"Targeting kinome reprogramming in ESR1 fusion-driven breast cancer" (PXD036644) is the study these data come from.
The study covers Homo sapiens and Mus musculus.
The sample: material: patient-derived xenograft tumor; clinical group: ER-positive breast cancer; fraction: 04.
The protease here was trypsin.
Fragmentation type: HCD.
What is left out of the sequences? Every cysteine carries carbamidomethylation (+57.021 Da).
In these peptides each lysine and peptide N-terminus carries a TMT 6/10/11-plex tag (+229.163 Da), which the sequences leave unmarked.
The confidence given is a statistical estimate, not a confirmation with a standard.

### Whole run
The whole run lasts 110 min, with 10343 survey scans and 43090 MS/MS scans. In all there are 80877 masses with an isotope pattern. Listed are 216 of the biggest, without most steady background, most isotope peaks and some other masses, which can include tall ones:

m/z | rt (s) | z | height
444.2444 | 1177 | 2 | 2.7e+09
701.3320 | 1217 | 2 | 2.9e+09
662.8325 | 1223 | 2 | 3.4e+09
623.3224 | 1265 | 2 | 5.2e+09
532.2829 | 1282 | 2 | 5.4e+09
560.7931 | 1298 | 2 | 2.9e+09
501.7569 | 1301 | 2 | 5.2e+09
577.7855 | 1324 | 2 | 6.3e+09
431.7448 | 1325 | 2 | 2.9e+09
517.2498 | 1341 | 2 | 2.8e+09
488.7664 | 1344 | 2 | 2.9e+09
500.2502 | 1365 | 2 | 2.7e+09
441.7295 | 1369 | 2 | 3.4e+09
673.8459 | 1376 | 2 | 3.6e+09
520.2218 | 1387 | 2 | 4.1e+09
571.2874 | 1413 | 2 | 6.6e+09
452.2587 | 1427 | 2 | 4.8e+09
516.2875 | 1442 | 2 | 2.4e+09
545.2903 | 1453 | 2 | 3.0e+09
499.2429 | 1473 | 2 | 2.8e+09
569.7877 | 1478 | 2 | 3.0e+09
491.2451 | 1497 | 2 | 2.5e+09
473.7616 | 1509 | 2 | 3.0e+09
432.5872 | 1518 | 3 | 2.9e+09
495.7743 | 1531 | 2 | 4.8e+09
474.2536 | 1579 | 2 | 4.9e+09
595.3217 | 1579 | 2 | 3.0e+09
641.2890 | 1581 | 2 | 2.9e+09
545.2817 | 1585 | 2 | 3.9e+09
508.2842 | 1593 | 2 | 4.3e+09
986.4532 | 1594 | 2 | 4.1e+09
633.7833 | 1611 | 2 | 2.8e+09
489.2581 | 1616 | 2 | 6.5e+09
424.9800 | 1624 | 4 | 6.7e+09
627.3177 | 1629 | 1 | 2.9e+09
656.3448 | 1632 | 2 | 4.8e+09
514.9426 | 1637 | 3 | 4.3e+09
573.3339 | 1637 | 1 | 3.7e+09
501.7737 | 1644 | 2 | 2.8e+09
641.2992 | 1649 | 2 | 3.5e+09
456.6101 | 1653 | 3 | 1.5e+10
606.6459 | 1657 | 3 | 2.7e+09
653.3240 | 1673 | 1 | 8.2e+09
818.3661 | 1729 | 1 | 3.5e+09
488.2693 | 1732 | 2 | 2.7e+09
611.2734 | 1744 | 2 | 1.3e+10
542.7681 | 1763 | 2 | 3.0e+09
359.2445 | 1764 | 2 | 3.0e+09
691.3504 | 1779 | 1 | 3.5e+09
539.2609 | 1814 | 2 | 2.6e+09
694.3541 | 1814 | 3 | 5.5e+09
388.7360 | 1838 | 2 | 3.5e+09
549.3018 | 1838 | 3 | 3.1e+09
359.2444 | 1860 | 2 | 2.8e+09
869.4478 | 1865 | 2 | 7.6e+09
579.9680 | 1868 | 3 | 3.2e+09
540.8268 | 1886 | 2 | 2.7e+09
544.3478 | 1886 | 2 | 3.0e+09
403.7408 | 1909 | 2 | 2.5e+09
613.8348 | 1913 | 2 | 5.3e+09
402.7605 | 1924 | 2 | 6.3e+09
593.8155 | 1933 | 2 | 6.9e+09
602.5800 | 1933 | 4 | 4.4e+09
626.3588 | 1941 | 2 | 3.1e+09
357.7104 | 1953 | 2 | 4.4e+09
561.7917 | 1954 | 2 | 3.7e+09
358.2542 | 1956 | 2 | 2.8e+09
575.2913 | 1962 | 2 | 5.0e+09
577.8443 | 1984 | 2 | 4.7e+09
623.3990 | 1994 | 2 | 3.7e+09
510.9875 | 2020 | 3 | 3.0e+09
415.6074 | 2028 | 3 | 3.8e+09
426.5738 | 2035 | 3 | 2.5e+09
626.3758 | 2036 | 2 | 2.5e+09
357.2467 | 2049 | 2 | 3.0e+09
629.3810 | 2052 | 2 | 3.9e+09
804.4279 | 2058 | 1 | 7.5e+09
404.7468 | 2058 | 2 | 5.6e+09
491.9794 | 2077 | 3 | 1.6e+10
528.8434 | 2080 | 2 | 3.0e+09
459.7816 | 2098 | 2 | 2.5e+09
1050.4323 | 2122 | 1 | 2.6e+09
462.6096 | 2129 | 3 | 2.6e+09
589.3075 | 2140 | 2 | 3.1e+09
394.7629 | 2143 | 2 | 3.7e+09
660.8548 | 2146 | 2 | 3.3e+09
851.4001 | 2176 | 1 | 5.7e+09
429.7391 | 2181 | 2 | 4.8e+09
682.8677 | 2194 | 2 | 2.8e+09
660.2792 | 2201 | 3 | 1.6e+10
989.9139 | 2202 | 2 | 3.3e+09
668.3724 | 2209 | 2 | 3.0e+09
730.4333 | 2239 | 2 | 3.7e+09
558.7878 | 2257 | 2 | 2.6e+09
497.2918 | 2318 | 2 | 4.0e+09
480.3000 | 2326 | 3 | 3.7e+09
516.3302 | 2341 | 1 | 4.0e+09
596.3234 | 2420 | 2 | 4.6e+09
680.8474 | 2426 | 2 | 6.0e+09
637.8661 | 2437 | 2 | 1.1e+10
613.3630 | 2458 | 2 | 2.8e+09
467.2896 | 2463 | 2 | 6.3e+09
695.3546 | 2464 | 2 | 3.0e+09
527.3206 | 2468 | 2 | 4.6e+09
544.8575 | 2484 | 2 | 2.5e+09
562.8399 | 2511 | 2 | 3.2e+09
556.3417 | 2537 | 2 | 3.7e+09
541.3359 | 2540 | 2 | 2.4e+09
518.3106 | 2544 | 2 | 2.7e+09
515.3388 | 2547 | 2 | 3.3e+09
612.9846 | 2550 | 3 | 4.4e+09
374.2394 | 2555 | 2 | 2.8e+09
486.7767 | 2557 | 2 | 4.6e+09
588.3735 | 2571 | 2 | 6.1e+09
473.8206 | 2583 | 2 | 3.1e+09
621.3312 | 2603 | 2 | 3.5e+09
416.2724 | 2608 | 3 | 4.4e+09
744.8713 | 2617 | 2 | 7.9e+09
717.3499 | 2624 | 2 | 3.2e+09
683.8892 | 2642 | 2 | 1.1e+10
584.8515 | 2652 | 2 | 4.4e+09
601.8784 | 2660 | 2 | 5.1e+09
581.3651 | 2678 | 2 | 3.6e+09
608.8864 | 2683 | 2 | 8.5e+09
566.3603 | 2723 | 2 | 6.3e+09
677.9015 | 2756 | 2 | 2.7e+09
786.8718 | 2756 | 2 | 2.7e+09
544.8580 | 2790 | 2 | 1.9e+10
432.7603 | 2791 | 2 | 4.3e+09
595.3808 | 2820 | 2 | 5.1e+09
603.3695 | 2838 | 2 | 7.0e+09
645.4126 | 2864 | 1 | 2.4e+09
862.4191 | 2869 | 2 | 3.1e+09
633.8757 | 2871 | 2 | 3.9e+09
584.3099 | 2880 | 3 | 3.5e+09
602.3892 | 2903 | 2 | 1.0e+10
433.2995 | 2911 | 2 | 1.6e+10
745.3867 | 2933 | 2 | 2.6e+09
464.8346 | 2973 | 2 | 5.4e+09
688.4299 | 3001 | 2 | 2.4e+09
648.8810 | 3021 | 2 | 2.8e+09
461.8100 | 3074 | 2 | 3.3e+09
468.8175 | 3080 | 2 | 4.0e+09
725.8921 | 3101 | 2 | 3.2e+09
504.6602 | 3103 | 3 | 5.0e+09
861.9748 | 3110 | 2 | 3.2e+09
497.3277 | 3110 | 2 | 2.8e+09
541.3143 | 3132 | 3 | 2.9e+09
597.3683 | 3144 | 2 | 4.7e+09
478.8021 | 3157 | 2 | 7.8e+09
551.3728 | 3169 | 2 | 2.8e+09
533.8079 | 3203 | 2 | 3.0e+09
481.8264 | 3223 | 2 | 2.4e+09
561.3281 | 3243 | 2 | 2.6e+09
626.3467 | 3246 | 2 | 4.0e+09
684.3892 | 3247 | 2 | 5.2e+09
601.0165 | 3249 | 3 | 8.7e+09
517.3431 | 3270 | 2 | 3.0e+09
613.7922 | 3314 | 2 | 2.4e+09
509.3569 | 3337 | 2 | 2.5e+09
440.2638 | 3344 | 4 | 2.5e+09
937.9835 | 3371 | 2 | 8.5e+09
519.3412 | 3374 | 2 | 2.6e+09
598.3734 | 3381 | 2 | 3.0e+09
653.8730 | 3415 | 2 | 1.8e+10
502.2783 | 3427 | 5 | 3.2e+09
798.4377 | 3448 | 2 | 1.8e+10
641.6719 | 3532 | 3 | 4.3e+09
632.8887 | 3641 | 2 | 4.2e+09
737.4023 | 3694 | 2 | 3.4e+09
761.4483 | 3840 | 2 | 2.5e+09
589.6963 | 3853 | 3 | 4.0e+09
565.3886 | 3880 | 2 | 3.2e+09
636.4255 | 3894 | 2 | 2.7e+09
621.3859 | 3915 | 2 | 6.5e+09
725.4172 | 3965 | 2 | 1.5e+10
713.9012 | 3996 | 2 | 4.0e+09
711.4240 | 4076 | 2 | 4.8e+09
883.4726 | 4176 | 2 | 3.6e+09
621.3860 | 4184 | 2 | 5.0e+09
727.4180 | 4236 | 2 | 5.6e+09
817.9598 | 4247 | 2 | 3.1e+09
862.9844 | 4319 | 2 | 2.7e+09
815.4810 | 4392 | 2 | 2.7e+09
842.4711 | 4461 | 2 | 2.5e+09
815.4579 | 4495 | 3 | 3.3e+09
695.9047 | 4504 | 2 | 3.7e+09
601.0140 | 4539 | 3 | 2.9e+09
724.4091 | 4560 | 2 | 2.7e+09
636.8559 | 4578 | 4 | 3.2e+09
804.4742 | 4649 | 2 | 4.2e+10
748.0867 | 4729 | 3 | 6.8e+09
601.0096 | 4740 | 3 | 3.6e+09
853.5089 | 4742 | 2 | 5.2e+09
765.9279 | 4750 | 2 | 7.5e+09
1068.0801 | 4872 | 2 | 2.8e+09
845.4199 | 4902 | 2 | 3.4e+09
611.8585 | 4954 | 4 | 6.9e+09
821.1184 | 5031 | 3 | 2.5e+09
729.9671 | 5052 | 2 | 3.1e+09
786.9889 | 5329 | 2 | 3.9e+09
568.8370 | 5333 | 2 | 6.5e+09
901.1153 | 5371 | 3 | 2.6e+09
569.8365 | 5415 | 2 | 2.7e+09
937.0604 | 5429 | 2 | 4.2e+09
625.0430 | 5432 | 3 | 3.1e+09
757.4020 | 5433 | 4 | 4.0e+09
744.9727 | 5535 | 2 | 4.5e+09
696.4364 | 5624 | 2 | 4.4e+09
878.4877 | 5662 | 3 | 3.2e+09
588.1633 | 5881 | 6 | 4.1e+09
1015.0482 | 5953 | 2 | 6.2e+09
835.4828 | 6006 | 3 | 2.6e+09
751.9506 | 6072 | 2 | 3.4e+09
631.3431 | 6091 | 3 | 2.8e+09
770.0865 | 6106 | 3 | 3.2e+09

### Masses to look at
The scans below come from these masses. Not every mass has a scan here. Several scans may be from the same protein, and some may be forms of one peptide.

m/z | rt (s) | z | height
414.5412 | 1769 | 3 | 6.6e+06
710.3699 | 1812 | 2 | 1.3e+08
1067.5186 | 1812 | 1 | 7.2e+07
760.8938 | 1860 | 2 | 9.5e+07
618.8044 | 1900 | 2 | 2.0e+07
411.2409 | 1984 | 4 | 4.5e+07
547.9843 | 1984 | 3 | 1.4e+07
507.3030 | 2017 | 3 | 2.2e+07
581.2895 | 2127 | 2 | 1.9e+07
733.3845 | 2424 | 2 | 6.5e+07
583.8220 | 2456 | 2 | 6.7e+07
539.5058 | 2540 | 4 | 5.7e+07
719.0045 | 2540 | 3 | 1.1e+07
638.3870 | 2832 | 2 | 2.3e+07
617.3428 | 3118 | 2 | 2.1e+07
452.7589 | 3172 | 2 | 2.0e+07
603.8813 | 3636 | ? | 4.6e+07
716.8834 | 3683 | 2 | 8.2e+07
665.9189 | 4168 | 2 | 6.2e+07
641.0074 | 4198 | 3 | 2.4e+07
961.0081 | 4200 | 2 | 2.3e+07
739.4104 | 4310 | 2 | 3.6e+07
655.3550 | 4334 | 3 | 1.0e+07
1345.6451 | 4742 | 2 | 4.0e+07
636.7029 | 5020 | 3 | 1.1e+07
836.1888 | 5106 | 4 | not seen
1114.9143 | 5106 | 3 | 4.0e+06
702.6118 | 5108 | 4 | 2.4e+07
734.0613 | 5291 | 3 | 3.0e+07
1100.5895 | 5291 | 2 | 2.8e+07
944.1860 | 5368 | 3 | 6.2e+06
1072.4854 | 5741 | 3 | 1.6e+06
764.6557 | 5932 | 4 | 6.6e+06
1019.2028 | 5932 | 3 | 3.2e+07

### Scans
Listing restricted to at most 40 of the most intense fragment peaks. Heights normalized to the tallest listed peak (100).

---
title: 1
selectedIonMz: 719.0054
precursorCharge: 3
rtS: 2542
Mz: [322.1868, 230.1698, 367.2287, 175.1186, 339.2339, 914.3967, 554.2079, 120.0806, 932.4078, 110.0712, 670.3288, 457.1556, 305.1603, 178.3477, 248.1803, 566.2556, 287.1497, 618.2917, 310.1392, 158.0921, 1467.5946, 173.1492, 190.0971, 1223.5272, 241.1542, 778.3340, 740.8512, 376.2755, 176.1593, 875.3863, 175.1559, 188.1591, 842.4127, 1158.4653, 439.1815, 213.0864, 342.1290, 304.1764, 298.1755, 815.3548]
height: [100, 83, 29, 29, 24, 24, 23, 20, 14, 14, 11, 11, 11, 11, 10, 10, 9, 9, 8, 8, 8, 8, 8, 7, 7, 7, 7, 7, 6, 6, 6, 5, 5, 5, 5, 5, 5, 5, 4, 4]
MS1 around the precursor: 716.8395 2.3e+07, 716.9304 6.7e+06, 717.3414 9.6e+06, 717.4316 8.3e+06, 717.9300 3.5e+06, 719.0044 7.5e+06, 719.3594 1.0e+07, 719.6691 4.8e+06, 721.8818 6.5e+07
Rank 1: HPPDEDFRGPPDEDFR
Reliability: confident, 99%
Competing matches: -
From: RNA-binding protein 12B (RBM12B, Q8IXT5, Homo sapiens)
Peak identities:
imm. H	110.0712
imm. F	120.0806
y1-NH3	158.0921
y1	175.1186
PD internal	213.0864
cleaved tag	230.1698
y2-H2O	304.1764
y2-NH3	305.1603
PPD internal	310.1392
y2	322.1868
a1	339.2339
PDE internal	342.1290
b1	367.2287
PPDE internal	439.1815
PDED internal	457.1556
PPDED internal	554.2079
y4	566.2556
y10(2+)	618.2917
y6	778.3340
y7	875.3863
y8-H2O	914.3967
y8	932.4078

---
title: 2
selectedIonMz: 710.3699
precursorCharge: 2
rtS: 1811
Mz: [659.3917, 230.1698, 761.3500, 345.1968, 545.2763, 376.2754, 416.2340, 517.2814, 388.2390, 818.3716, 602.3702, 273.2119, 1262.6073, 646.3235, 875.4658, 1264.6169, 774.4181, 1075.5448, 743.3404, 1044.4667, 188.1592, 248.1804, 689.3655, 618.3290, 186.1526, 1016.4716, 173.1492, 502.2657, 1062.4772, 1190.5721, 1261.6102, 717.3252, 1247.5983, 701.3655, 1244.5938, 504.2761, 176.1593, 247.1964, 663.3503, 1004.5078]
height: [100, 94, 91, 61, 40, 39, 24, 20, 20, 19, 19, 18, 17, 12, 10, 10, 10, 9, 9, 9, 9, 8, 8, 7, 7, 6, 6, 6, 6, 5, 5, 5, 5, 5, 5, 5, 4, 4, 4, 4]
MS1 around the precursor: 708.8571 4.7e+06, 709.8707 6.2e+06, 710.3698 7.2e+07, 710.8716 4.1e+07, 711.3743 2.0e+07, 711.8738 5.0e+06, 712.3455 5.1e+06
Rank 1: DAETDGPEK
Reliability: confident, 99%
Competing matches: -
From: Pumilio homolog 2 (PUM2, Q8TB72, Homo sapiens)
Peak identities:
cleaved tag	230.1698
b1	345.1968
y1	376.2754
a2	388.2390
b2	416.2340
a3	517.2814
b3	545.2763
y3	602.3702
a4	618.3290
b4	646.3235
y4	659.3917
prec-H2O(2+)	701.3655
b5-H2O	743.3404
b5	761.3500
y5	774.4181
b6	818.3716
y6	875.4658
y7	1004.5078
a8	1016.4716
b8	1044.4667
y8	1075.5448

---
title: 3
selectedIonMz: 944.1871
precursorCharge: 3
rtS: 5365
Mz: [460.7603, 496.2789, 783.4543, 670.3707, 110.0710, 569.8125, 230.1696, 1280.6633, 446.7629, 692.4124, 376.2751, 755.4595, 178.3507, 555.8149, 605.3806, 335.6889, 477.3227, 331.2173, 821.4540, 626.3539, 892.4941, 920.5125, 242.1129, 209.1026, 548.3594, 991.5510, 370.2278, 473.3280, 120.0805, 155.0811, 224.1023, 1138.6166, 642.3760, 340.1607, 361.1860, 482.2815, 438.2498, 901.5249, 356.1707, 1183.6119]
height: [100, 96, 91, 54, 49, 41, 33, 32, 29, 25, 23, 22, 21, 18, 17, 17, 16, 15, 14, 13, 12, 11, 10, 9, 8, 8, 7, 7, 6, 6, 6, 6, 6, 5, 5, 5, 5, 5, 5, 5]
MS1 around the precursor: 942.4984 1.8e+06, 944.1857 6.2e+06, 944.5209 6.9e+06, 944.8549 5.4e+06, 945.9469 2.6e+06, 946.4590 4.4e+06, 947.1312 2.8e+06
Rank 1: TPQNLHAFLISVPGSFAESGATK
Reliability: confident, 99%
Competing matches: -
From: F-box/LRR-repeat protein 18 (FBXL18, Q96ME1, Homo sapiens)
Peak identities:
imm. H	110.0710
imm. F	120.0805
PG internal	155.0811
HA internal	209.1026
PGS-H2O internal	224.1023
cleaved tag	230.1696
PGS internal	242.1129
b1	331.2173
PQN internal	340.1607
HAF internal	356.1707
y1	376.2751
b6(2+)	460.7603
y2	477.3227
b7(2+)	496.2789
y3	548.3594
b8(2+)	569.8125
y4	605.3806
b9(2+)	626.3539
a4	642.3760
b4	670.3707
y5	692.4124
a5	755.4595
b5	783.4543
y6	821.4540
y7	892.4941
b6	920.5125
b7	991.5510
b8	1138.6166
y10	1183.6119
y11	1280.6633

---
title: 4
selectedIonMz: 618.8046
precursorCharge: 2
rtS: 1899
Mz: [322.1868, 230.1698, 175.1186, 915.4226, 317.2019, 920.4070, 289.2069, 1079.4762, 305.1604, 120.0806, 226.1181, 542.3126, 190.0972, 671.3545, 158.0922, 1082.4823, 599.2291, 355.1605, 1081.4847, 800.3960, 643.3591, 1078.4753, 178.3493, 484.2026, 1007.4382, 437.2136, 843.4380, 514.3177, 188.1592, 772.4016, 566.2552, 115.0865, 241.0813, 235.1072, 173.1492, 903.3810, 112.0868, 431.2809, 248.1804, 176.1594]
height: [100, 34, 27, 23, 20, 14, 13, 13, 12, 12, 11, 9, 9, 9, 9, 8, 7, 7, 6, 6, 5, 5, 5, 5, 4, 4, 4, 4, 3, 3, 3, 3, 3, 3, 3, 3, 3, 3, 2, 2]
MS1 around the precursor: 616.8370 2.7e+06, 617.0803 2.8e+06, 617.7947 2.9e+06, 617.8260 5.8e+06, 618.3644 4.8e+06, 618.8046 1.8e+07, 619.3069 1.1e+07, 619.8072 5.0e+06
Rank 1: SPQEEDFR
Reliability: confident, 99%
Competing matches: -
From: RNA-binding protein 12B (RBM12B, Q8IXT5, Homo sapiens)
Peak identities:
imm. R-NH3	112.0868
imm. F	120.0806
y1-NH3	158.0922
y1	175.1186
PQ internal	226.1181
cleaved tag	230.1698
a1	289.2069
y2-NH3	305.1604
b1	317.2019
y2	322.1868
PQE internal	355.1605
y3	437.2136
PQEE internal	484.2026
a3	514.3177
b3	542.3126
y4	566.2552
PQEED internal	599.2291
a4	643.3591
b4	671.3545
a5	772.4016
b5	800.3960
y7-NH3	903.3810
b6	915.4226
y7	920.4070

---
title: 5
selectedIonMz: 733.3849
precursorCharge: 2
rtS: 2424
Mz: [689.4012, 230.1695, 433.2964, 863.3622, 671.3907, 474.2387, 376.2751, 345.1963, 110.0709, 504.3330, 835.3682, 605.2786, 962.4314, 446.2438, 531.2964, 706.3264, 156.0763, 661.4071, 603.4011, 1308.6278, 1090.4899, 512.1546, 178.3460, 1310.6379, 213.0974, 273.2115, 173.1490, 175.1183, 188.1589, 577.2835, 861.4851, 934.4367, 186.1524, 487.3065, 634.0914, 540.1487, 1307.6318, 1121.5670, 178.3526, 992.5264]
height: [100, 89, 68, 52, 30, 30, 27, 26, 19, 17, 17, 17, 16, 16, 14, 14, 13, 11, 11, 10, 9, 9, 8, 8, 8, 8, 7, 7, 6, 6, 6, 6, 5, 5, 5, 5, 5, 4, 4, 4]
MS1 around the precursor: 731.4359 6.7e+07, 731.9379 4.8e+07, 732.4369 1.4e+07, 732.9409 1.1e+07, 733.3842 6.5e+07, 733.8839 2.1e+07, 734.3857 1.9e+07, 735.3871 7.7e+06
Rank 1: DEMEEVQK
Reliability: confident, 99%
Competing matches: -
From: Mitochondrial ribonuclease P catalytic subunit (PRORP, O15091, Homo sapiens)
Peak identities:
cleaved tag	230.1695
b1	345.1963
y1	376.2751
a2	446.2438
b2	474.2387
y2-NH3	487.3065
y2	504.3330
a3	577.2835
y3	603.4011
b3	605.2786
a5	835.3682
y5	861.4851
b5	863.3622
a6	934.4367
b6	962.4314
y6	992.5264
b7	1090.4899
y7	1121.5670

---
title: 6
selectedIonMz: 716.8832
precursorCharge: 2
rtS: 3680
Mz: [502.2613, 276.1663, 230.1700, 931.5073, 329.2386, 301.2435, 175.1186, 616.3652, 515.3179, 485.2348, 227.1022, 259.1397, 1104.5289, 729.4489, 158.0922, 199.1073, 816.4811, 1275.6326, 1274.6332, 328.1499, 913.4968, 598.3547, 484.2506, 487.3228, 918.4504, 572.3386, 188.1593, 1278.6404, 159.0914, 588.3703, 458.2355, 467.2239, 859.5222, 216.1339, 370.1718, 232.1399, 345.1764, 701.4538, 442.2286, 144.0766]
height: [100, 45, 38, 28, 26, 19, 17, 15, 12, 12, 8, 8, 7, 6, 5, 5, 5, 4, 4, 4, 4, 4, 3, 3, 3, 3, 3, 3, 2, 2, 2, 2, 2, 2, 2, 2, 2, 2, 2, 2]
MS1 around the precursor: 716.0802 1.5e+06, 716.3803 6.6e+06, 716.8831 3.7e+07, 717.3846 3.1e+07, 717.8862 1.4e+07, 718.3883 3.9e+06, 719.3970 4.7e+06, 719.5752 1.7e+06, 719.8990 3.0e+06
Rank 1: VWTLSDPETR
Reliability: confident, 99%
Competing matches: -
From: WD repeat-containing protein 1 (WDR1, O75083, Homo sapiens)
Peak identities:
y1-NH3	158.0922
imm. W	159.0914
y1	175.1186
PE-CO internal	199.1073
PE internal	227.1022
cleaved tag	230.1700
y2-NH3	259.1397
y2	276.1663
a1	301.2435
PET internal	328.1499
b1	329.2386
y4-H2O	484.2506
y4-NH3	485.2348
a2	487.3228
y4	502.2613
b2	515.3179
a3	588.3703
b3-H2O	598.3547
b3	616.3652
a4	701.4538
b4	729.4489
b5	816.4811
b6-H2O	913.4968
y8	918.4504
b6	931.5073
y9	1104.5289

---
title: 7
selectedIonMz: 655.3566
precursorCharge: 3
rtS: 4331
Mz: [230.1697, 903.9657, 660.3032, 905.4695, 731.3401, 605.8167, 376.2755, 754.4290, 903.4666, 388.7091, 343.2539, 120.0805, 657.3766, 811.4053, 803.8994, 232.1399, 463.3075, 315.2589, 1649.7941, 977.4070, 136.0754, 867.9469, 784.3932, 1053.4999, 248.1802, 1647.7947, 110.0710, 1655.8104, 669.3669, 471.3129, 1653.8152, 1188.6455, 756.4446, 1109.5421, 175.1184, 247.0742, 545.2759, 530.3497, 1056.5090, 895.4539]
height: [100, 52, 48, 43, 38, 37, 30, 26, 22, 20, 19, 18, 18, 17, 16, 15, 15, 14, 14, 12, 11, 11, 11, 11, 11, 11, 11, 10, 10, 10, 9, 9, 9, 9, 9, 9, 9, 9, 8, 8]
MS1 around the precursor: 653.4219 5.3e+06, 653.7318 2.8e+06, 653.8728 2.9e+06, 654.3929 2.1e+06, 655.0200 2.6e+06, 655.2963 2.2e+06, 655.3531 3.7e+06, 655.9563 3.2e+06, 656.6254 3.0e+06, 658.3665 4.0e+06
Rank 1: LQGEVVAFDYQSK with a sodium ion in place of a proton (+21.982 Da) (unlocalised)
Reliability: fairly confident, 90%
Competing matches: -
From: Protein LSM12 (LSM12, Q3MHD2, Homo sapiens)
Peak identities:
imm. F	120.0805
imm. Y	136.0754
cleaved tag	230.1697
a1	315.2589
b1	343.2539
y1	376.2755
y2	463.3075
b2	471.3129
b4	657.3766
y4	754.4290
b5	756.4446
y12(2+)	811.4053
y7	1109.5421

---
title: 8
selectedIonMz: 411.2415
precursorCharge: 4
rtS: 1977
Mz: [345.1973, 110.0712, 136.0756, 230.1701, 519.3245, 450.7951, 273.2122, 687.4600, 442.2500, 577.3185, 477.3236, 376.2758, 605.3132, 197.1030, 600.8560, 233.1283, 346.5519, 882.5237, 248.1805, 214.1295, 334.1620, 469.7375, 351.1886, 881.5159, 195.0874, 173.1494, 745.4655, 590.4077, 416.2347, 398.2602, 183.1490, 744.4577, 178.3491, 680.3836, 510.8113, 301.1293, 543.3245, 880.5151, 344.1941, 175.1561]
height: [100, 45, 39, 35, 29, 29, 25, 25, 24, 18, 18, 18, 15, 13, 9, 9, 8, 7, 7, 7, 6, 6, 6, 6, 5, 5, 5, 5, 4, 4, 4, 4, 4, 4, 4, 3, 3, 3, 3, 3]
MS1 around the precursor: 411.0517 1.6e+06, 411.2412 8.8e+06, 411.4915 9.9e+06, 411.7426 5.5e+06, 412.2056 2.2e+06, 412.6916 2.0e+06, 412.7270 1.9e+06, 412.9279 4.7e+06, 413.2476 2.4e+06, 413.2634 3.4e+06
Rank 1: DPYHGRPLTK
Reliability: confident, 99%
Competing matches: -
From: Procollagen galactosyltransferase 1 (COLGALT1, Q8NBJ5, Homo sapiens)
Peak identities:
imm. H	110.0712
imm. Y	136.0756
HG internal	195.0874
GR internal	214.1295
cleaved tag	230.1701
YH internal	301.1293
b1	345.1973
y7(3+)	346.5519
HGR internal	351.1886
y1	376.2758
b2	442.2500
y6(2+)	450.7951
b6-NH3(2+)	469.7375
y2	477.3236
y7-NH3(2+)	510.8113
y7(2+)	519.3245
a3	577.3185
y3	590.4077
y8(2+)	600.8560
b3	605.3132
y4	687.4600

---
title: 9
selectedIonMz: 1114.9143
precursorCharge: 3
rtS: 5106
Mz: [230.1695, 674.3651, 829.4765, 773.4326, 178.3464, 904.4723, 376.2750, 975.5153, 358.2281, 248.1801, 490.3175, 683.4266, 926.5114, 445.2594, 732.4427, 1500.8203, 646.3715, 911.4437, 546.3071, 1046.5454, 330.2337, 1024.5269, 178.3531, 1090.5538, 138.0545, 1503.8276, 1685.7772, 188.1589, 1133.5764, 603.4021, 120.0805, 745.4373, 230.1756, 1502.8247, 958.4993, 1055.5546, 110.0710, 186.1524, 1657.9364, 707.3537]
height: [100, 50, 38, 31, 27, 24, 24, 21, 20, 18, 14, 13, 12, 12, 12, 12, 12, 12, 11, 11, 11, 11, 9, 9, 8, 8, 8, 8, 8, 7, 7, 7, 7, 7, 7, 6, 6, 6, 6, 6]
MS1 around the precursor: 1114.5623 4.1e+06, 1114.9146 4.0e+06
Rank 1: QSTQVMAASMSAFDPLKN(deam)QDEINK picked at isotope +1
Reliability: leaning, 65%
Competing matches: QSTQVMAASMSAFDPLKNQ(deam)DEINK picked at isotope +1 (doubtful, 25%)
From: Protein TFG (TFG, Q92734, Homo sapiens)
Peak identities for the first candidate:
imm. F	120.0805
cleaved tag	230.1695
a1	330.2337
b1	358.2281
y1	376.2750
b2	445.2594
y2	490.3175
b3	546.3071
y3	603.4021
a4	646.3715
b4	674.3651
DPLK internal	683.4266
y4	732.4427
a5	745.4373
b5	773.4326
y10(2+)	829.4765
b6	904.4723
PLKN(deam)QD internal	926.5114
b7	975.5153
b8	1046.5454
y7	1090.5538
b9	1133.5764
y10	1657.9364

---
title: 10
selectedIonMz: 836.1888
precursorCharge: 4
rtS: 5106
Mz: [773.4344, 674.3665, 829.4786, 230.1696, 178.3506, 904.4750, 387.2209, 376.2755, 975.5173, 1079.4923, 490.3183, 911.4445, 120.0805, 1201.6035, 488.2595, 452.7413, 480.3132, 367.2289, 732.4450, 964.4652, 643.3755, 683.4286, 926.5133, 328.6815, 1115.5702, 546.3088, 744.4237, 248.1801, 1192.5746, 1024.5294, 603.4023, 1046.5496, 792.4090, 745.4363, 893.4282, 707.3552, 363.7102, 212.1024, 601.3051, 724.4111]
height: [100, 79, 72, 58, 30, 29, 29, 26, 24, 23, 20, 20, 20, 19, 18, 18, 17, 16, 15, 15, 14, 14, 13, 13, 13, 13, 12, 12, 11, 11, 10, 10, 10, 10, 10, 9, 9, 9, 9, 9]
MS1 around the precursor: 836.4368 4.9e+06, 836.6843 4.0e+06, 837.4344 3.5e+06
Rank 1: QSTQVMAASMSAFDPLKNQ(deam)DEINK
Reliability: leaning, 75%
Competing matches: QSTQVMAASMSAFDPLKN(deam)QDEINK (doubtful, 15%)
From: Protein TFG (TFG, Q92734, Homo sapiens)
Peak identities for the first candidate:
imm. F	120.0805
cleaved tag	230.1696
y1	376.2755
y2	490.3183
b3	546.3088
y3	603.4023
b4	674.3665
DPLK internal	683.4286
y8(2+)	724.4111
y4	732.4450
a5	745.4363
b5	773.4344
y10(2+)	829.4786
b6	904.4750
PLKNQ(deam)D internal	926.5133
b7	975.5173
b8	1046.5496
b9-H2O	1115.5702

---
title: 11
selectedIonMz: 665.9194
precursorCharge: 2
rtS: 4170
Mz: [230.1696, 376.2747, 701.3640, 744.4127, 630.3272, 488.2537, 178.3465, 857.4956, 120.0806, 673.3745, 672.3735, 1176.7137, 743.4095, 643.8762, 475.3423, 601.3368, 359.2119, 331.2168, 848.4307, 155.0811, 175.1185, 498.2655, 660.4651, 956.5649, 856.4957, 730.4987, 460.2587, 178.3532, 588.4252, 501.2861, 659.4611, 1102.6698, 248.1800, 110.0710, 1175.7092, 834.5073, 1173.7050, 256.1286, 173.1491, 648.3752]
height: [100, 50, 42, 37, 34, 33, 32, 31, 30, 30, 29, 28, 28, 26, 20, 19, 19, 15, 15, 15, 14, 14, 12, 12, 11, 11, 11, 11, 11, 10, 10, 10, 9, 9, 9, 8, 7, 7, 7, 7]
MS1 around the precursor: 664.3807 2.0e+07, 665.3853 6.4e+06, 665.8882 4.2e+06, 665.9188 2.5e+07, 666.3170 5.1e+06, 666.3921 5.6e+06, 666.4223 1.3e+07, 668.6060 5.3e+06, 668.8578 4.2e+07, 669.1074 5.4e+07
Rank 1: EEIAVALK
Reliability: leaning, 70%
Competing matches: EEIAAVLK (doubtful, 25%)
From: Zinc finger CCHC domain-containing protein 9 (ZCCHC9, Q8N567, Homo sapiens), if the peptide is right
Peak identities for the first candidate:
cleaved tag	230.1696
a1	331.2168
b1	359.2119
y1	376.2747
a2	460.2587
b2	488.2537
b3	601.3368
y4	659.4611
b4	672.3735
y5	730.4987

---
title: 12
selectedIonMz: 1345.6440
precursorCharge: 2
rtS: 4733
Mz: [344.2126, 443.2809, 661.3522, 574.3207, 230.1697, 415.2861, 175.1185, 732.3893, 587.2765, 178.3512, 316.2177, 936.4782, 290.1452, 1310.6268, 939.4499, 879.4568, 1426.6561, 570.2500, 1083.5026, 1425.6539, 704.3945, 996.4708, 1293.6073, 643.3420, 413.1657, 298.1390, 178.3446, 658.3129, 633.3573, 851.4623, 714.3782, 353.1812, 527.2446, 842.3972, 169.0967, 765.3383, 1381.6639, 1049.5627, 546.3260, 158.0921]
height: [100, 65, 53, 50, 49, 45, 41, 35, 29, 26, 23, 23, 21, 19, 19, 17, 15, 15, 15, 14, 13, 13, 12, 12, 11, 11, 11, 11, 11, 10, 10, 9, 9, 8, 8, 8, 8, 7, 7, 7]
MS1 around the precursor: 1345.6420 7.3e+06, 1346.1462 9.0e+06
Rank 1: NVMSAFGLTDDQVSGPPSAPAEDR
Reliability: confident, 99%
Competing matches: -
From: Protein TFG (TFG, Q92734, Homo sapiens)
Peak identities:
y1-NH3	158.0921
AP internal	169.0967
y1	175.1185
cleaved tag	230.1697
y2	290.1452
PAE internal	298.1390
a1	316.2177
b1	344.2126
PPSA internal	353.1812
PAED internal	413.1657
a2	415.2861
b2	443.2809
a3	546.3260
y5-NH3	570.2500
b3	574.3207
y5	587.2765
a4	633.3573
b4-H2O	643.3420
y6	658.3129
b4	661.3522
a5	704.3945
b5-H2O	714.3782
b5	732.3893
y8	842.3972
a6	851.4623
b6	879.4568
b7	936.4782
y9	939.4499
y10	996.4708
b8	1049.5627
y11	1083.5026
y13-NH3	1293.6073
y13	1310.6268
y14	1425.6539
y14 iso1	1426.6561

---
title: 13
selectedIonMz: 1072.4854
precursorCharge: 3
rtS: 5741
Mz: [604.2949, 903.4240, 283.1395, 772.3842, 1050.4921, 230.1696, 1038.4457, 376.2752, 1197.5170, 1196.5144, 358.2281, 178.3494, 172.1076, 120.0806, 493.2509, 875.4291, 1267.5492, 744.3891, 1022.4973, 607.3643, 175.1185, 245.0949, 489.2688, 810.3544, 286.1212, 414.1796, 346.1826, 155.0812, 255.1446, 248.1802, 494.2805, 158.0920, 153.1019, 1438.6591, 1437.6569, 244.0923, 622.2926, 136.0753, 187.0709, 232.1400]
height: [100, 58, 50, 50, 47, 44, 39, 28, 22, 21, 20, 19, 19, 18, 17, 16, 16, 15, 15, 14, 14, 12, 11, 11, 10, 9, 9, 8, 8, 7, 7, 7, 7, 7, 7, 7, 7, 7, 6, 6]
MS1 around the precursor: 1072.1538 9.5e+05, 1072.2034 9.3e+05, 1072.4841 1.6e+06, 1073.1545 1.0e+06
Rank 1: QMDPAMFPGQMAGGEGLAGTPMGMEFGGGR picked at isotope +1
Reliability: confident, 99%
Competing matches: -
From: B-cell CLL/lymphoma 9-like protein (BCL9L, Q86UU0, Homo sapiens)
Peak identities:
imm. F	120.0806
PG internal	155.0812
y1-NH3	158.0920
y1	175.1185
GE internal	187.0709
cleaved tag	230.1696
y2	232.1400
GGE internal	244.0923
PGQ internal	283.1395
PMG internal	286.1212
y4	346.1826
b1	358.2281
PGQM internal	414.1796
b2	489.2688
y5	493.2509
b3	604.2949
y6	622.2926
a5	744.3891
b5	772.3842
y8	810.3544
a6	875.4291
b6	903.4240
a7	1022.4973
y10	1038.4457
b7	1050.4921
y12	1196.5144
y12 iso1	1197.5170
y13	1267.5492
y15	1437.6569
y15 iso1	1438.6591

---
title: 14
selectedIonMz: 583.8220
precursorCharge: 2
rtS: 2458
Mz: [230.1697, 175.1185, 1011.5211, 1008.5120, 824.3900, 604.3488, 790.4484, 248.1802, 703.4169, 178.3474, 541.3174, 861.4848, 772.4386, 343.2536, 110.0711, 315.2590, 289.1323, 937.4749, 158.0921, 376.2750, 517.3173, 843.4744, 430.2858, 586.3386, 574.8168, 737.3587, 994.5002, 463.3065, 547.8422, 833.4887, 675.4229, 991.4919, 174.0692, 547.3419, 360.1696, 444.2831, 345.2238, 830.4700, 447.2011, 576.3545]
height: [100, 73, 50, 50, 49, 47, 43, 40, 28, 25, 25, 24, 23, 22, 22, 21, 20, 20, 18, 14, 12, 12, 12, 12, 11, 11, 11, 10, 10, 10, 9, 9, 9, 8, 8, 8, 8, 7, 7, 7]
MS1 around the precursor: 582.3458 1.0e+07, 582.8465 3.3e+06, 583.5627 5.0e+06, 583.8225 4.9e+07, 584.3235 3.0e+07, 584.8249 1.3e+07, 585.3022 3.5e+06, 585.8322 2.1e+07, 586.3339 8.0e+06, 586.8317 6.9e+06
Rank 1: LSSSVSAMR
Reliability: confident, 99%
Competing matches: -
From: CLIP-associating protein 2 (CLASP2, O75122, Homo sapiens)
Peak identities:
y1-NH3	158.0921
y1	175.1185
cleaved tag	230.1697
y2-NH3	289.1323
a1	315.2590
b1	343.2536
y3-NH3	360.1696
b2	430.2858
y4-NH3	447.2011
b3	517.3173
prec-H2O(2+)	574.8168
a4	576.3545
b4-H2O	586.3386
b4	604.3488
a5	675.4229
b5	703.4169
y7	737.3587
b6-H2O	772.4386
b6	790.4484
y8	824.3900
a7	833.4887
b7-H2O	843.4744
b7	861.4848

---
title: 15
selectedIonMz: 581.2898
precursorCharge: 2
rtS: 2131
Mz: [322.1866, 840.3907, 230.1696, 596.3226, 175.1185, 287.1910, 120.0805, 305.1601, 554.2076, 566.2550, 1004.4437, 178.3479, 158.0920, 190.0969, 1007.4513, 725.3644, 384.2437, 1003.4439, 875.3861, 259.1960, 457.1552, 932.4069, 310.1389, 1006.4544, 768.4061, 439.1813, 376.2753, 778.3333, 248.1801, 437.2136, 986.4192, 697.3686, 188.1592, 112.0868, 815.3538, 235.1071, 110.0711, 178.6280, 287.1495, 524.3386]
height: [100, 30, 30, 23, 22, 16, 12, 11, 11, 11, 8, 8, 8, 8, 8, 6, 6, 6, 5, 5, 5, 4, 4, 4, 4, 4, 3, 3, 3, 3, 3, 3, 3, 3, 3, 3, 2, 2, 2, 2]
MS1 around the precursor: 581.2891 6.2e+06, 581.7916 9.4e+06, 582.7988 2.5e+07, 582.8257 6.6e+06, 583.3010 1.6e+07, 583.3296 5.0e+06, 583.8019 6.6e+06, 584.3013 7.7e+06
Against scan 1, the neutral mass is about 993.43 Da lighter. Shared peaks include scan 1's y1, y2, y4, y6 and y7.
Rank 1: GPPDEDFR
Reliability: confident, 99%
Competing matches: -
From: RNA-binding protein 12B (RBM12B, Q8IXT5, Homo sapiens)
Peak identities:
imm. R-NH3	112.0868
imm. F	120.0805
y1-NH3	158.0920
y1	175.1185
cleaved tag	230.1696
a1	259.1960
b1	287.1910
y2-NH3	305.1601
PPD internal	310.1389
y2	322.1866
b2	384.2437
y3	437.2136
PPDE internal	439.1813
PDED internal	457.1552
PPDED internal	554.2076
y4	566.2550
b4	596.3226
a5	697.3686
b5	725.3644
y6	778.3333
b6	840.3907
y7	875.3861

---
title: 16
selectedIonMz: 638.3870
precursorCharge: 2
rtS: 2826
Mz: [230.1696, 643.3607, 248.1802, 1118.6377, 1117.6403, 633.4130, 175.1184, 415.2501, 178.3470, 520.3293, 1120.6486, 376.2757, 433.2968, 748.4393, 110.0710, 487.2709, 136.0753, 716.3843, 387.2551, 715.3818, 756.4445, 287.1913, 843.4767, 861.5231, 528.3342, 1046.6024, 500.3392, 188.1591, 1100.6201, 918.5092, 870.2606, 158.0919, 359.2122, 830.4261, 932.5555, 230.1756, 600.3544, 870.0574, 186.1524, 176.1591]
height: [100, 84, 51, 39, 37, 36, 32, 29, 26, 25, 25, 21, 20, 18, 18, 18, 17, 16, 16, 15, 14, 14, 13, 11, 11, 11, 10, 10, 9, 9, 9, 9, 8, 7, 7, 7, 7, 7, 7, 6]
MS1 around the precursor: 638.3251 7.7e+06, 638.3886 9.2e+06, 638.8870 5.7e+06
Rank 1: GQLDLSGK
Reliability: confident, 99%
Competing matches: -
From: Protein TFG (TFG, Q92734, Homo sapiens)
Peak identities:
cleaved tag	230.1696
b1	287.1913
y1	376.2757
a2	387.2551
b2	415.2501
y2	433.2968
a3	500.3392
y3	520.3293
b3	528.3342
y4	633.4130
b4	643.3607
y5	748.4393
b5	756.4445
b6	843.4767
y6	861.5231

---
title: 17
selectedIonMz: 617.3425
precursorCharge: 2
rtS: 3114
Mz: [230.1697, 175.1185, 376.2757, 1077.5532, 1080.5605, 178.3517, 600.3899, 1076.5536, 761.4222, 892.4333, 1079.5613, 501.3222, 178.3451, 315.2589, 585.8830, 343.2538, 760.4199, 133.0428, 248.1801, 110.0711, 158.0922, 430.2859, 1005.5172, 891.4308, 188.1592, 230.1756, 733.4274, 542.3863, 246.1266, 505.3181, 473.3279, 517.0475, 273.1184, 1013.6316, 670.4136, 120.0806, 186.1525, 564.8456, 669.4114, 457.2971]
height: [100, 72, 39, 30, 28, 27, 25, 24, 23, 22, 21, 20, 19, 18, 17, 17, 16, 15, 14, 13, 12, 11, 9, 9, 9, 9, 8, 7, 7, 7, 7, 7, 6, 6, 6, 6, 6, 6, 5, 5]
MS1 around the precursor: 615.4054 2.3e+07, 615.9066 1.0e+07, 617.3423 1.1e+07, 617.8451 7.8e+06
Rank 1: LSAVCIADR
Reliability: confident, 99%
Competing matches: -
From: Probable ATP-dependent RNA helicase DHX40 (DHX40, Q8IX18, Homo sapiens)
Peak identities:
imm. C(cam)	133.0428
y1-NH3	158.0922
y1	175.1185
cleaved tag	230.1697
y2-NH3	273.1184
a1	315.2589
b1	343.2538
b2	430.2859
a3	473.3279
b3	501.3222
b4	600.3899
b5	760.4199
y8	891.4308

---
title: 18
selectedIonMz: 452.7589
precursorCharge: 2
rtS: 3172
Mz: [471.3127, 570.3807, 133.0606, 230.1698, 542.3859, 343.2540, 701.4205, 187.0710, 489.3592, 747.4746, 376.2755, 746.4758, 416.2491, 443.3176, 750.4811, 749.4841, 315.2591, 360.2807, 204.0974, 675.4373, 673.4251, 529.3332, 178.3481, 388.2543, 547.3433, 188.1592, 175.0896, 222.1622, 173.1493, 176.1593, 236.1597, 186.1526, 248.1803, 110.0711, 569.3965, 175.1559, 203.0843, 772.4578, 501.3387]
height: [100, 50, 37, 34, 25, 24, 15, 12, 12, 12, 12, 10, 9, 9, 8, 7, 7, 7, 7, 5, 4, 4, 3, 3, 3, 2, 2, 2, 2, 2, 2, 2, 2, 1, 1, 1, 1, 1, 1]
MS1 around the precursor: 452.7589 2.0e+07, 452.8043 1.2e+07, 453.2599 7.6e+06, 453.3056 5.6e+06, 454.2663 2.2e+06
Rank 1: none found

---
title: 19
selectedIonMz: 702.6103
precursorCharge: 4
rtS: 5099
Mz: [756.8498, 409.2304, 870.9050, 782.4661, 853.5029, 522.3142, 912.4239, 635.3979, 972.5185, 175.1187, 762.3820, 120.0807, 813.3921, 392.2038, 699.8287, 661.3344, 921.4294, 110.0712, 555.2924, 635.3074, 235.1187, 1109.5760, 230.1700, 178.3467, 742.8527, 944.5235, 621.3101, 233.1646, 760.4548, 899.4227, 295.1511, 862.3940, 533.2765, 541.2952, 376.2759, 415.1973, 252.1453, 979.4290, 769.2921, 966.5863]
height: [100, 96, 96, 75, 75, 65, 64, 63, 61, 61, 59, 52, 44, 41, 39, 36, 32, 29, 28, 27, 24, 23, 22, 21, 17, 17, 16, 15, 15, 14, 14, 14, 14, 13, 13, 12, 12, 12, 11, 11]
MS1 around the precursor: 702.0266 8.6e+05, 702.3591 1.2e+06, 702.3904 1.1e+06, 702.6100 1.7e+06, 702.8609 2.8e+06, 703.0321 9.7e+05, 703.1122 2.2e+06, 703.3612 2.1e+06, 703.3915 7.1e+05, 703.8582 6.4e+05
Rank 1: DTSQTPLHCENLDTLAFILPHR
Reliability: confident, 99%
Competing matches: -
From: Ectonucleotide pyrophosphatase/phosphodiesterase family member 1 (ENPP1, P22413, Homo sapiens)
Peak identities:
imm. H	110.0712
imm. F	120.0807
y1	175.1187
cleaved tag	230.1700
PH internal	235.1187
y2-NH3	295.1511
y3-NH3	392.2038
y3	409.2304
y4	522.3142
b3	533.2765
b8(2+)	555.2924
b9(2+)	635.3074
y5	635.3979
b4	661.3344
b10(2+)	699.8287
b11(2+)	756.8498
b5	762.3820
y6	782.4661
b12(2+)	813.3921
y7	853.5029
b13-NH3(2+)	862.3940
b13(2+)	870.9050
b14-H2O(2+)	912.4239
b14(2+)	921.4294
a7	944.5235
y8	966.5863
b7	972.5185
b8	1109.5760

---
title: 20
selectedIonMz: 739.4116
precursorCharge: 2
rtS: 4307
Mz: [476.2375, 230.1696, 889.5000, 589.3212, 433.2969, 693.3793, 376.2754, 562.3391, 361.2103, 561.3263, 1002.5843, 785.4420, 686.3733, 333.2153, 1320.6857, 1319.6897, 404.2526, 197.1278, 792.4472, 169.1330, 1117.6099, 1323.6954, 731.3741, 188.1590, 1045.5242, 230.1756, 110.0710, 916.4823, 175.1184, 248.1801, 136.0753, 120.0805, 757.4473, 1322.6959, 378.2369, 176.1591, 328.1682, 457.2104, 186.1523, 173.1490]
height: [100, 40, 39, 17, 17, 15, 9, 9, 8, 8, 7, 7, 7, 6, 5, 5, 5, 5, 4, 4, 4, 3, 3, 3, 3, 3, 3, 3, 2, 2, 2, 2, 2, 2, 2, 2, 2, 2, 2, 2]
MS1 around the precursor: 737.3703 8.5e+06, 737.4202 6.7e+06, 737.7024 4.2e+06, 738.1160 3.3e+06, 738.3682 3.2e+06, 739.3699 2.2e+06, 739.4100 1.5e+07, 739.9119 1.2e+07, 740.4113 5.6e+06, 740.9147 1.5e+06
Rank 1: MDIPVMEGK
Reliability: confident, 99%
Competing matches: -
From: Putative monooxygenase p33MONOX (KIAA1191, Q96A73, Homo sapiens)
Peak identities:
PV-CO internal	169.1330
PV internal	197.1278
cleaved tag	230.1696
PVM internal	328.1682
a1	333.2153
b1	361.2103
y1	376.2754
y2	433.2969
PVME internal	457.2104
b2	476.2375
a3	561.3263
y3	562.3391
b3	589.3212
b4	686.3733
y4	693.3793
a5	757.4473
b5	785.4420
y5	792.4472
y6	889.5000
b6	916.4823
y7	1002.5843
b7	1045.5242
y8	1117.6099

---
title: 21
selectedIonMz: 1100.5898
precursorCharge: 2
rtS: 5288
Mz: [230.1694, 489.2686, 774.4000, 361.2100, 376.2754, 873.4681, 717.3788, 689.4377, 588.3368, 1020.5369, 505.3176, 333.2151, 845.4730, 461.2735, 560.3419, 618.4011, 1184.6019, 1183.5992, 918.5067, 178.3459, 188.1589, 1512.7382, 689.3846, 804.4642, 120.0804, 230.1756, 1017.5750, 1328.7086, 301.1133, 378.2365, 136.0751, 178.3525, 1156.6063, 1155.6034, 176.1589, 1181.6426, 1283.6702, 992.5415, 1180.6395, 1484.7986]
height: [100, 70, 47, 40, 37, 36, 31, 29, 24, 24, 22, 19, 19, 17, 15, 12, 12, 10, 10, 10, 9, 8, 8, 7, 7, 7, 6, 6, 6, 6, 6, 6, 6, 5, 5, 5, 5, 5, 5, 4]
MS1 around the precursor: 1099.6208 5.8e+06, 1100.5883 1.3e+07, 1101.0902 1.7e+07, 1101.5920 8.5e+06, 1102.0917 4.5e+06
Rank 1: MQVEGVFYVNDALEK
Reliability: confident, 99%
Competing matches: -
From: RNA-splicing ligase RtcB homolog (RTCB, Q9Y3I0, Homo sapiens)
Peak identities:
imm. F	120.0804
imm. Y	136.0751
cleaved tag	230.1694
NDA internal	301.1133
a1	333.2151
b1	361.2100
y1	376.2754
a2	461.2735
b2	489.2686
y2	505.3176
a3	560.3419
b3	588.3368
y3	618.4011
a4	689.3846
y4	689.4377
b4	717.3788
b5	774.4000
y5	804.4642
a6	845.4730
b6	873.4681
y6	918.5067
a7	992.5415
y7	1017.5750
b7	1020.5369
a8	1155.6034
a8 iso1	1156.6063
y8	1180.6395
y8 iso1	1181.6426
b8	1183.5992
b8 iso1	1184.6019

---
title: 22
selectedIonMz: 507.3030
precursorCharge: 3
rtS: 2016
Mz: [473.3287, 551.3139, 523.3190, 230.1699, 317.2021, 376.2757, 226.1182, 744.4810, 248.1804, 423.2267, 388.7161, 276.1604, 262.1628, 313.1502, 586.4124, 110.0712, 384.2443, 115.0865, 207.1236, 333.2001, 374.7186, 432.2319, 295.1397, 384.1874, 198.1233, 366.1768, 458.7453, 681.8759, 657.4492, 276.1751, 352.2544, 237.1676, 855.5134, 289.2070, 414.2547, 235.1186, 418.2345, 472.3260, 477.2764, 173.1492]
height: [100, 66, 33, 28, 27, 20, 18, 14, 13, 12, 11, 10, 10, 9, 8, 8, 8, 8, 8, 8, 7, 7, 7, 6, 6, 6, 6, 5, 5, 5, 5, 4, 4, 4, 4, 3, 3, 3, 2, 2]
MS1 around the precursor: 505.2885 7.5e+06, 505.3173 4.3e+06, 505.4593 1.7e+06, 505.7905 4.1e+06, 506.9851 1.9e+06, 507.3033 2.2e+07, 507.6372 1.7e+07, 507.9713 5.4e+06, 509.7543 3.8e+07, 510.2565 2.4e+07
Rank 1: SPHPQSALPK
Reliability: confident, 99%
Competing matches: -
From: Myb-binding protein 1A (Mybbp1a, Q7TPV4, Mus musculus)
Peak identities:
imm. H	110.0712
PQ-CO internal	198.1233
PH-CO internal	207.1236
PQ internal	226.1182
cleaved tag	230.1699
PH internal	235.1186
y2(2+)	237.1676
b3(2+)	276.1604
a1	289.2070
PQS-H2O internal	295.1397
PQS internal	313.1502
b1	317.2021
y1	376.2757
PQSA internal	384.1874
b5(2+)	388.7161
b2	414.2547
b6-H2O(2+)	423.2267
b6(2+)	432.2319
b7-H2O(2+)	458.7453
y2	473.3287
a3	523.3190
b3	551.3139
y3	586.4124
y4	657.4492
y5	744.4810
y6-NH3	855.5134

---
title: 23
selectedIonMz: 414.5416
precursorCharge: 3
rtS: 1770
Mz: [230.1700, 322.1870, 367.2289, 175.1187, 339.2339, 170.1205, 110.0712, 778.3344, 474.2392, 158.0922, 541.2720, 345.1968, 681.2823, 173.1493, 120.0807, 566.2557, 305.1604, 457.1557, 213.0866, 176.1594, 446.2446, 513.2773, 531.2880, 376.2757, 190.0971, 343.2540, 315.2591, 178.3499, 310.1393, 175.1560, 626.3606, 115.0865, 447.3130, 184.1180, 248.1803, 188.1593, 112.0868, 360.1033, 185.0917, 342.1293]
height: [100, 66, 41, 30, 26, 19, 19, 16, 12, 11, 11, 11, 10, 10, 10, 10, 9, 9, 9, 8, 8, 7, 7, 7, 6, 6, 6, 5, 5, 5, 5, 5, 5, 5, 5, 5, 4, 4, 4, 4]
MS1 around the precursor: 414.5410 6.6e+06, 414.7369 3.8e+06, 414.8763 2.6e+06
Against scan 1, the neutral mass is about 913.39 Da lighter. The peaks in common include scan 1's b1, y1, y2, y4 and y6.
Rank 1: HPPDEDFR
Reliability: confident, 99%
Competing matches: -
From: RNA-binding protein 12B (RBM12B, Q8IXT5, Homo sapiens)
Peak identities:
imm. H	110.0712
imm. R-NH3	112.0868
imm. F	120.0807
y1-NH3	158.0922
y1	175.1187
b1(2+)	184.1180
PD-CO internal	185.0917
PD internal	213.0866
cleaved tag	230.1700
y2-NH3	305.1604
PPD internal	310.1393
y2	322.1870
a1	339.2339
PDE internal	342.1293
DED internal	360.1033
b1	367.2289
PDED internal	457.1557
y4	566.2557
y5	681.2823
y6	778.3344

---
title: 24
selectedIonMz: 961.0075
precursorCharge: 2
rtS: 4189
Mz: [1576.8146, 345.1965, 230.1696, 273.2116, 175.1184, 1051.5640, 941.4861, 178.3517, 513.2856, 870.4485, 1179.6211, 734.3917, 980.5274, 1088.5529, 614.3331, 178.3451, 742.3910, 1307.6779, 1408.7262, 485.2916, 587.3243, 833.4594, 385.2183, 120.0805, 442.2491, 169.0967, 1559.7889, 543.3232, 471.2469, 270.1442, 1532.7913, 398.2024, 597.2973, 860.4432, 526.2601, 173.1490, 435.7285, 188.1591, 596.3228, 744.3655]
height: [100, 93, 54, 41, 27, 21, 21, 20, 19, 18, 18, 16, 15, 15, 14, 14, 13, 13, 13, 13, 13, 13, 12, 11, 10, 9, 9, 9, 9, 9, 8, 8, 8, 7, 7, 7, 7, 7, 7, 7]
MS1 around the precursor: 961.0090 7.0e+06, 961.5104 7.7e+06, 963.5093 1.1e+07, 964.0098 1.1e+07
Rank 1: DPATQQAFVFGQNLR
Reliability: confident, 99%
Competing matches: -
From: Ran-binding protein 3 (RANBP3, Q9H6Z4, Homo sapiens)
Peak identities:
imm. F	120.0805
PA internal	169.0967
y1	175.1184
cleaved tag	230.1696
PAT internal	270.1442
b1	345.1965
y3-NH3	385.2183
PATQ internal	398.2024
b2	442.2491
a3	485.2916
b3	513.2856
PATQQ internal	526.2601
y5	587.3243
b4-H2O	596.3228
PATQQA internal	597.2973
b4	614.3331
y6	734.3917
b5	742.3910
y7	833.4594
b6	870.4485
b7	941.4861
y8	980.5274
y9	1051.5640
b8	1088.5529
y10	1179.6211
y11	1307.6779
y12	1408.7262
y14-NH3	1559.7889
y14	1576.8146

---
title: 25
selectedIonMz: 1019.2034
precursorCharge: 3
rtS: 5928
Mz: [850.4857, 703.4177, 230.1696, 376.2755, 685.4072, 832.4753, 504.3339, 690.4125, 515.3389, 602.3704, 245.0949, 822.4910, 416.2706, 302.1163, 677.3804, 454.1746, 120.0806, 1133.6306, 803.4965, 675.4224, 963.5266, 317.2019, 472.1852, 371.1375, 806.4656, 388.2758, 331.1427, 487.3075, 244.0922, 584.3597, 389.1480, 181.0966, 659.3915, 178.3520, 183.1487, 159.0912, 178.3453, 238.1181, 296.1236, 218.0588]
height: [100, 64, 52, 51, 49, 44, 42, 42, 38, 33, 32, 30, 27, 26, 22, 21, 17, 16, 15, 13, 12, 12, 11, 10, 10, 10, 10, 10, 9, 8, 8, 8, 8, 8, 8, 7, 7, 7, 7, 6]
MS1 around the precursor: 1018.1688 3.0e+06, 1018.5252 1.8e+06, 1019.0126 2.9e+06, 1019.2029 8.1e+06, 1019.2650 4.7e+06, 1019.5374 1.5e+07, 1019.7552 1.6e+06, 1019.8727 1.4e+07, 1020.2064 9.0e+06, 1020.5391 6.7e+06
Rank 1: SVVSTFPM(ox)GSTVLDQQLGCLWQK
Reliability: fairly confident, 85%
Competing matches: SVVSTFP(ox)MGSTVLDQQLGCLWQK (doubtful, 15%)
From: WD repeat-containing protein 1 (WDR1, O75083, Homo sapiens)
Peak identities for the first candidate:
imm. F	120.0806
imm. W	159.0912
GC internal	218.0588
cleaved tag	230.1696
DQ internal	244.0922
PM(ox) internal	245.0949
PM(ox)G internal	302.1163
b1	317.2019
LGC internal	331.1427
y1	376.2755
a2	388.2758
PM(ox)GS internal	389.1480
b2	416.2706
y2-NH3	487.3075
y2	504.3339
b3	515.3389
b4-H2O	584.3597
b4	602.3704
a5	675.4224
b5-H2O	685.4072
y3	690.4125
b5	703.4177
y4	803.4965
a6	822.4910
b6-H2O	832.4753
b6	850.4857
y5	963.5266
y7	1133.6306

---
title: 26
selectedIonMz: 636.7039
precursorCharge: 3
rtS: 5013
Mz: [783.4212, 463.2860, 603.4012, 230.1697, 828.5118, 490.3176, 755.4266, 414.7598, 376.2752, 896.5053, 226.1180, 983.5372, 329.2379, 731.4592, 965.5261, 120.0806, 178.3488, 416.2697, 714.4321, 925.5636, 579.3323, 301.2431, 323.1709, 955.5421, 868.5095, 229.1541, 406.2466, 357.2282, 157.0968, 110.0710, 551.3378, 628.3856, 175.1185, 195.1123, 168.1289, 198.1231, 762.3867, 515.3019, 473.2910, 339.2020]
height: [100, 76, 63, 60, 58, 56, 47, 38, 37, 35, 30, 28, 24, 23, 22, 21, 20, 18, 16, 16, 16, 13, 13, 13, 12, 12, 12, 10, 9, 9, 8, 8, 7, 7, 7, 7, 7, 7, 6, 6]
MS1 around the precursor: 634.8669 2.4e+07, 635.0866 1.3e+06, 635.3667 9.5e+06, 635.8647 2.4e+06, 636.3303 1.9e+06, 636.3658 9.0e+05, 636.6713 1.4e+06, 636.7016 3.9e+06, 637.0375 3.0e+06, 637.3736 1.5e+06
Rank 1: VSYGFLSPPQLNK
Reliability: confident, 99%
Competing matches: -
From: Ectonucleotide pyrophosphatase/phosphodiesterase family member 1 (ENPP1, P22413, Homo sapiens)
Peak identities:
imm. F	120.0806
PP internal	195.1123
PQ-CO internal	198.1231
PQ internal	226.1180
cleaved tag	230.1697
a1	301.2431
PPQ internal	323.1709
b1	329.2379
PQL internal	339.2020
y1	376.2752
y5-NH3(2+)	406.2466
y5(2+)	414.7598
b2	416.2697
y6(2+)	463.2860
y2-NH3	473.2910
y2	490.3176
a3	551.3378
b3	579.3323
y3	603.4012
y4-NH3	714.4321
y4	731.4592
a5	755.4266
b5	783.4212
y5	828.5118
a6	868.5095
b6	896.5053
y6	925.5636
a7	955.5421
b7-H2O	965.5261
b7	983.5372

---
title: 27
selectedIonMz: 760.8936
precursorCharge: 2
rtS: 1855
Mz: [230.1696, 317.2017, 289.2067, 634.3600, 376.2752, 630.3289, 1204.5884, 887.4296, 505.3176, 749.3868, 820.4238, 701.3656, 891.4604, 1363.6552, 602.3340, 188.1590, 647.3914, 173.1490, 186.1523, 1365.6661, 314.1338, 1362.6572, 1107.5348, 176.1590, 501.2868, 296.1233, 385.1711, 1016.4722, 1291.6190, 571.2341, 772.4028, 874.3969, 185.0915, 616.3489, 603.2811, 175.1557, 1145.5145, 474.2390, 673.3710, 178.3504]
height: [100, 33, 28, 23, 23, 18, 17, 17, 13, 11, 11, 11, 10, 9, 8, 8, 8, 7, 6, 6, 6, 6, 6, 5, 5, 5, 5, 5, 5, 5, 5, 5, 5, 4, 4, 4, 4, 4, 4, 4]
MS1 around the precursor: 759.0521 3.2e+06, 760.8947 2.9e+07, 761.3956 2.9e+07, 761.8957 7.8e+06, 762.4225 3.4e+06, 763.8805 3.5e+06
Rank 1: SPSEAADEEK
Reliability: confident, 99%
Competing matches: -
From: a variant or close relative of Ran-binding protein 3 (RANBP3, Q9H6Z4, Homo sapiens)
Peak identities:
PS internal	185.0915
cleaved tag	230.1696
a1	289.2067
PSE-H2O internal	296.1233
PSE internal	314.1338
b1	317.2017
y1	376.2752
PSEA internal	385.1711
b3	501.2868
y2	505.3176
PSEAAD internal	571.2341
a4	602.3340
y3-H2O	616.3489
b4	630.3289
y3	634.3600
a5	673.3710
b5	701.3656
y4	749.3868
b6	772.4028
y5	820.4238
b7	887.4296
y6	891.4604
b8	1016.4722
y8	1107.5348
b9	1145.5145
y9	1204.5884

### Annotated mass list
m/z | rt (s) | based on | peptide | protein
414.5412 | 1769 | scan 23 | HPPDEDFR | RBM12B
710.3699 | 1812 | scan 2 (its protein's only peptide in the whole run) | DAETDGPEK | PUM2 (rests on one peptide)
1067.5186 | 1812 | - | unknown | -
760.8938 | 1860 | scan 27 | SPSEAADEEK | a variant or close relative of RANBP3
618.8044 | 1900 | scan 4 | SPQEEDFR | RBM12B
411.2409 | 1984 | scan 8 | DPYHGRPLTK | COLGALT1
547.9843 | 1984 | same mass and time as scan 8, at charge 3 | DPYHGRPLTK | COLGALT1
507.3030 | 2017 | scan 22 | SPHPQSALPK | Mybbp1a
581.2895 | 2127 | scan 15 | GPPDEDFR | RBM12B
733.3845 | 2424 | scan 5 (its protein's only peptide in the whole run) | DEMEEVQK | PRORP (rests on one peptide)
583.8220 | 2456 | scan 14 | LSSSVSAMR | CLASP2
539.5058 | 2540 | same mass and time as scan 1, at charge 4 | HPPDEDFRGPPDEDFR | RBM12B
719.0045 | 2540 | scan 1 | HPPDEDFRGPPDEDFR | RBM12B
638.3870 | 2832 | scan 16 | GQLDLSGK | TFG
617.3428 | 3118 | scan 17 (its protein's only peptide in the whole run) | LSAVCIADR | DHX40 (rests on one peptide)
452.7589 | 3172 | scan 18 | unknown | -
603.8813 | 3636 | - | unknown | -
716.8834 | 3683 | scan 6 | VWTLSDPETR | WDR1
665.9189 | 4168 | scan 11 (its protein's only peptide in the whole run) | EEIAVALK (uncertain) | ZCCHC9, if the peptide is right (rests on one peptide)
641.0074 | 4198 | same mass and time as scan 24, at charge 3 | DPATQQAFVFGQNLR | RANBP3
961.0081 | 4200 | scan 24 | DPATQQAFVFGQNLR | RANBP3
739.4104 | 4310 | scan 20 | MDIPVMEGK | KIAA1191
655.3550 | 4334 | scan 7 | LQGEVVAFDYQSK + a sodium ion in place of a proton (+21.982 Da) (site open) | LSM12
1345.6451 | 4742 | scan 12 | NVMSAFGLTDDQVSGPPSAPAEDR | TFG
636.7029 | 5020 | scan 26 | VSYGFLSPPQLNK | ENPP1
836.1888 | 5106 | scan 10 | QSTQVMAASMSAFDPLKNQ(deam)DEINK (site uncertain) | TFG
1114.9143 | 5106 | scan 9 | QSTQVMAASMSAFDPLKN(deam)QDEINK picked at isotope +1 (uncertain) | TFG
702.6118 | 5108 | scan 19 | DTSQTPLHCENLDTLAFILPHR | ENPP1
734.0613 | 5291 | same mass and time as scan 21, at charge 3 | MQVEGVFYVNDALEK | RTCB
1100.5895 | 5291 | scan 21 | MQVEGVFYVNDALEK | RTCB
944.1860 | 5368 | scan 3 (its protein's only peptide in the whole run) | TPQNLHAFLISVPGSFAESGATK | FBXL18 (rests on one peptide)
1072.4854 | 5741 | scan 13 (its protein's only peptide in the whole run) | QMDPAMFPGQMAGGEGLAGTPMGMEFGGGR picked at isotope +1 | BCL9L (rests on one peptide)
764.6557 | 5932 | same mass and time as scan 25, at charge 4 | SVVSTFPM(ox)GSTVLDQQLGCLWQK (site uncertain) | WDR1
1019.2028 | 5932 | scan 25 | SVVSTFPM(ox)GSTVLDQQLGCLWQK (site uncertain) | WDR1

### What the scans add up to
- Scans 1, 4, 15 and 23: 4 peptides of RNA-binding protein 12B (RBM12B, Q8IXT5, Homo sapiens). These scans cover residues 805-820 and 829-836 of its 1001 residues.
- Scans 6 and 25: 2 peptides of WD repeat-containing protein 1 (WDR1, O75083, Homo sapiens). These scans cover residues 267-289 and 558-567 of its 606 residues.
- Scans 9, 10, 12 and 16: 3 peptides of Protein TFG (TFG, Q92734, Homo sapiens). These scans cover residues 3-10 and 156-203 of its 400 residues.
- Scans 19 and 26: 2 peptides of Ectonucleotide pyrophosphatase/phosphodiesterase family member 1 (ENPP1, P22413, Homo sapiens). These scans cover residues 735-747 and 840-861 of its 925 residues.
- Scans 24 and 27: 2 peptides of Ran-binding protein 3 (RANBP3, Q9H6Z4, Homo sapiens) or of its close relatives.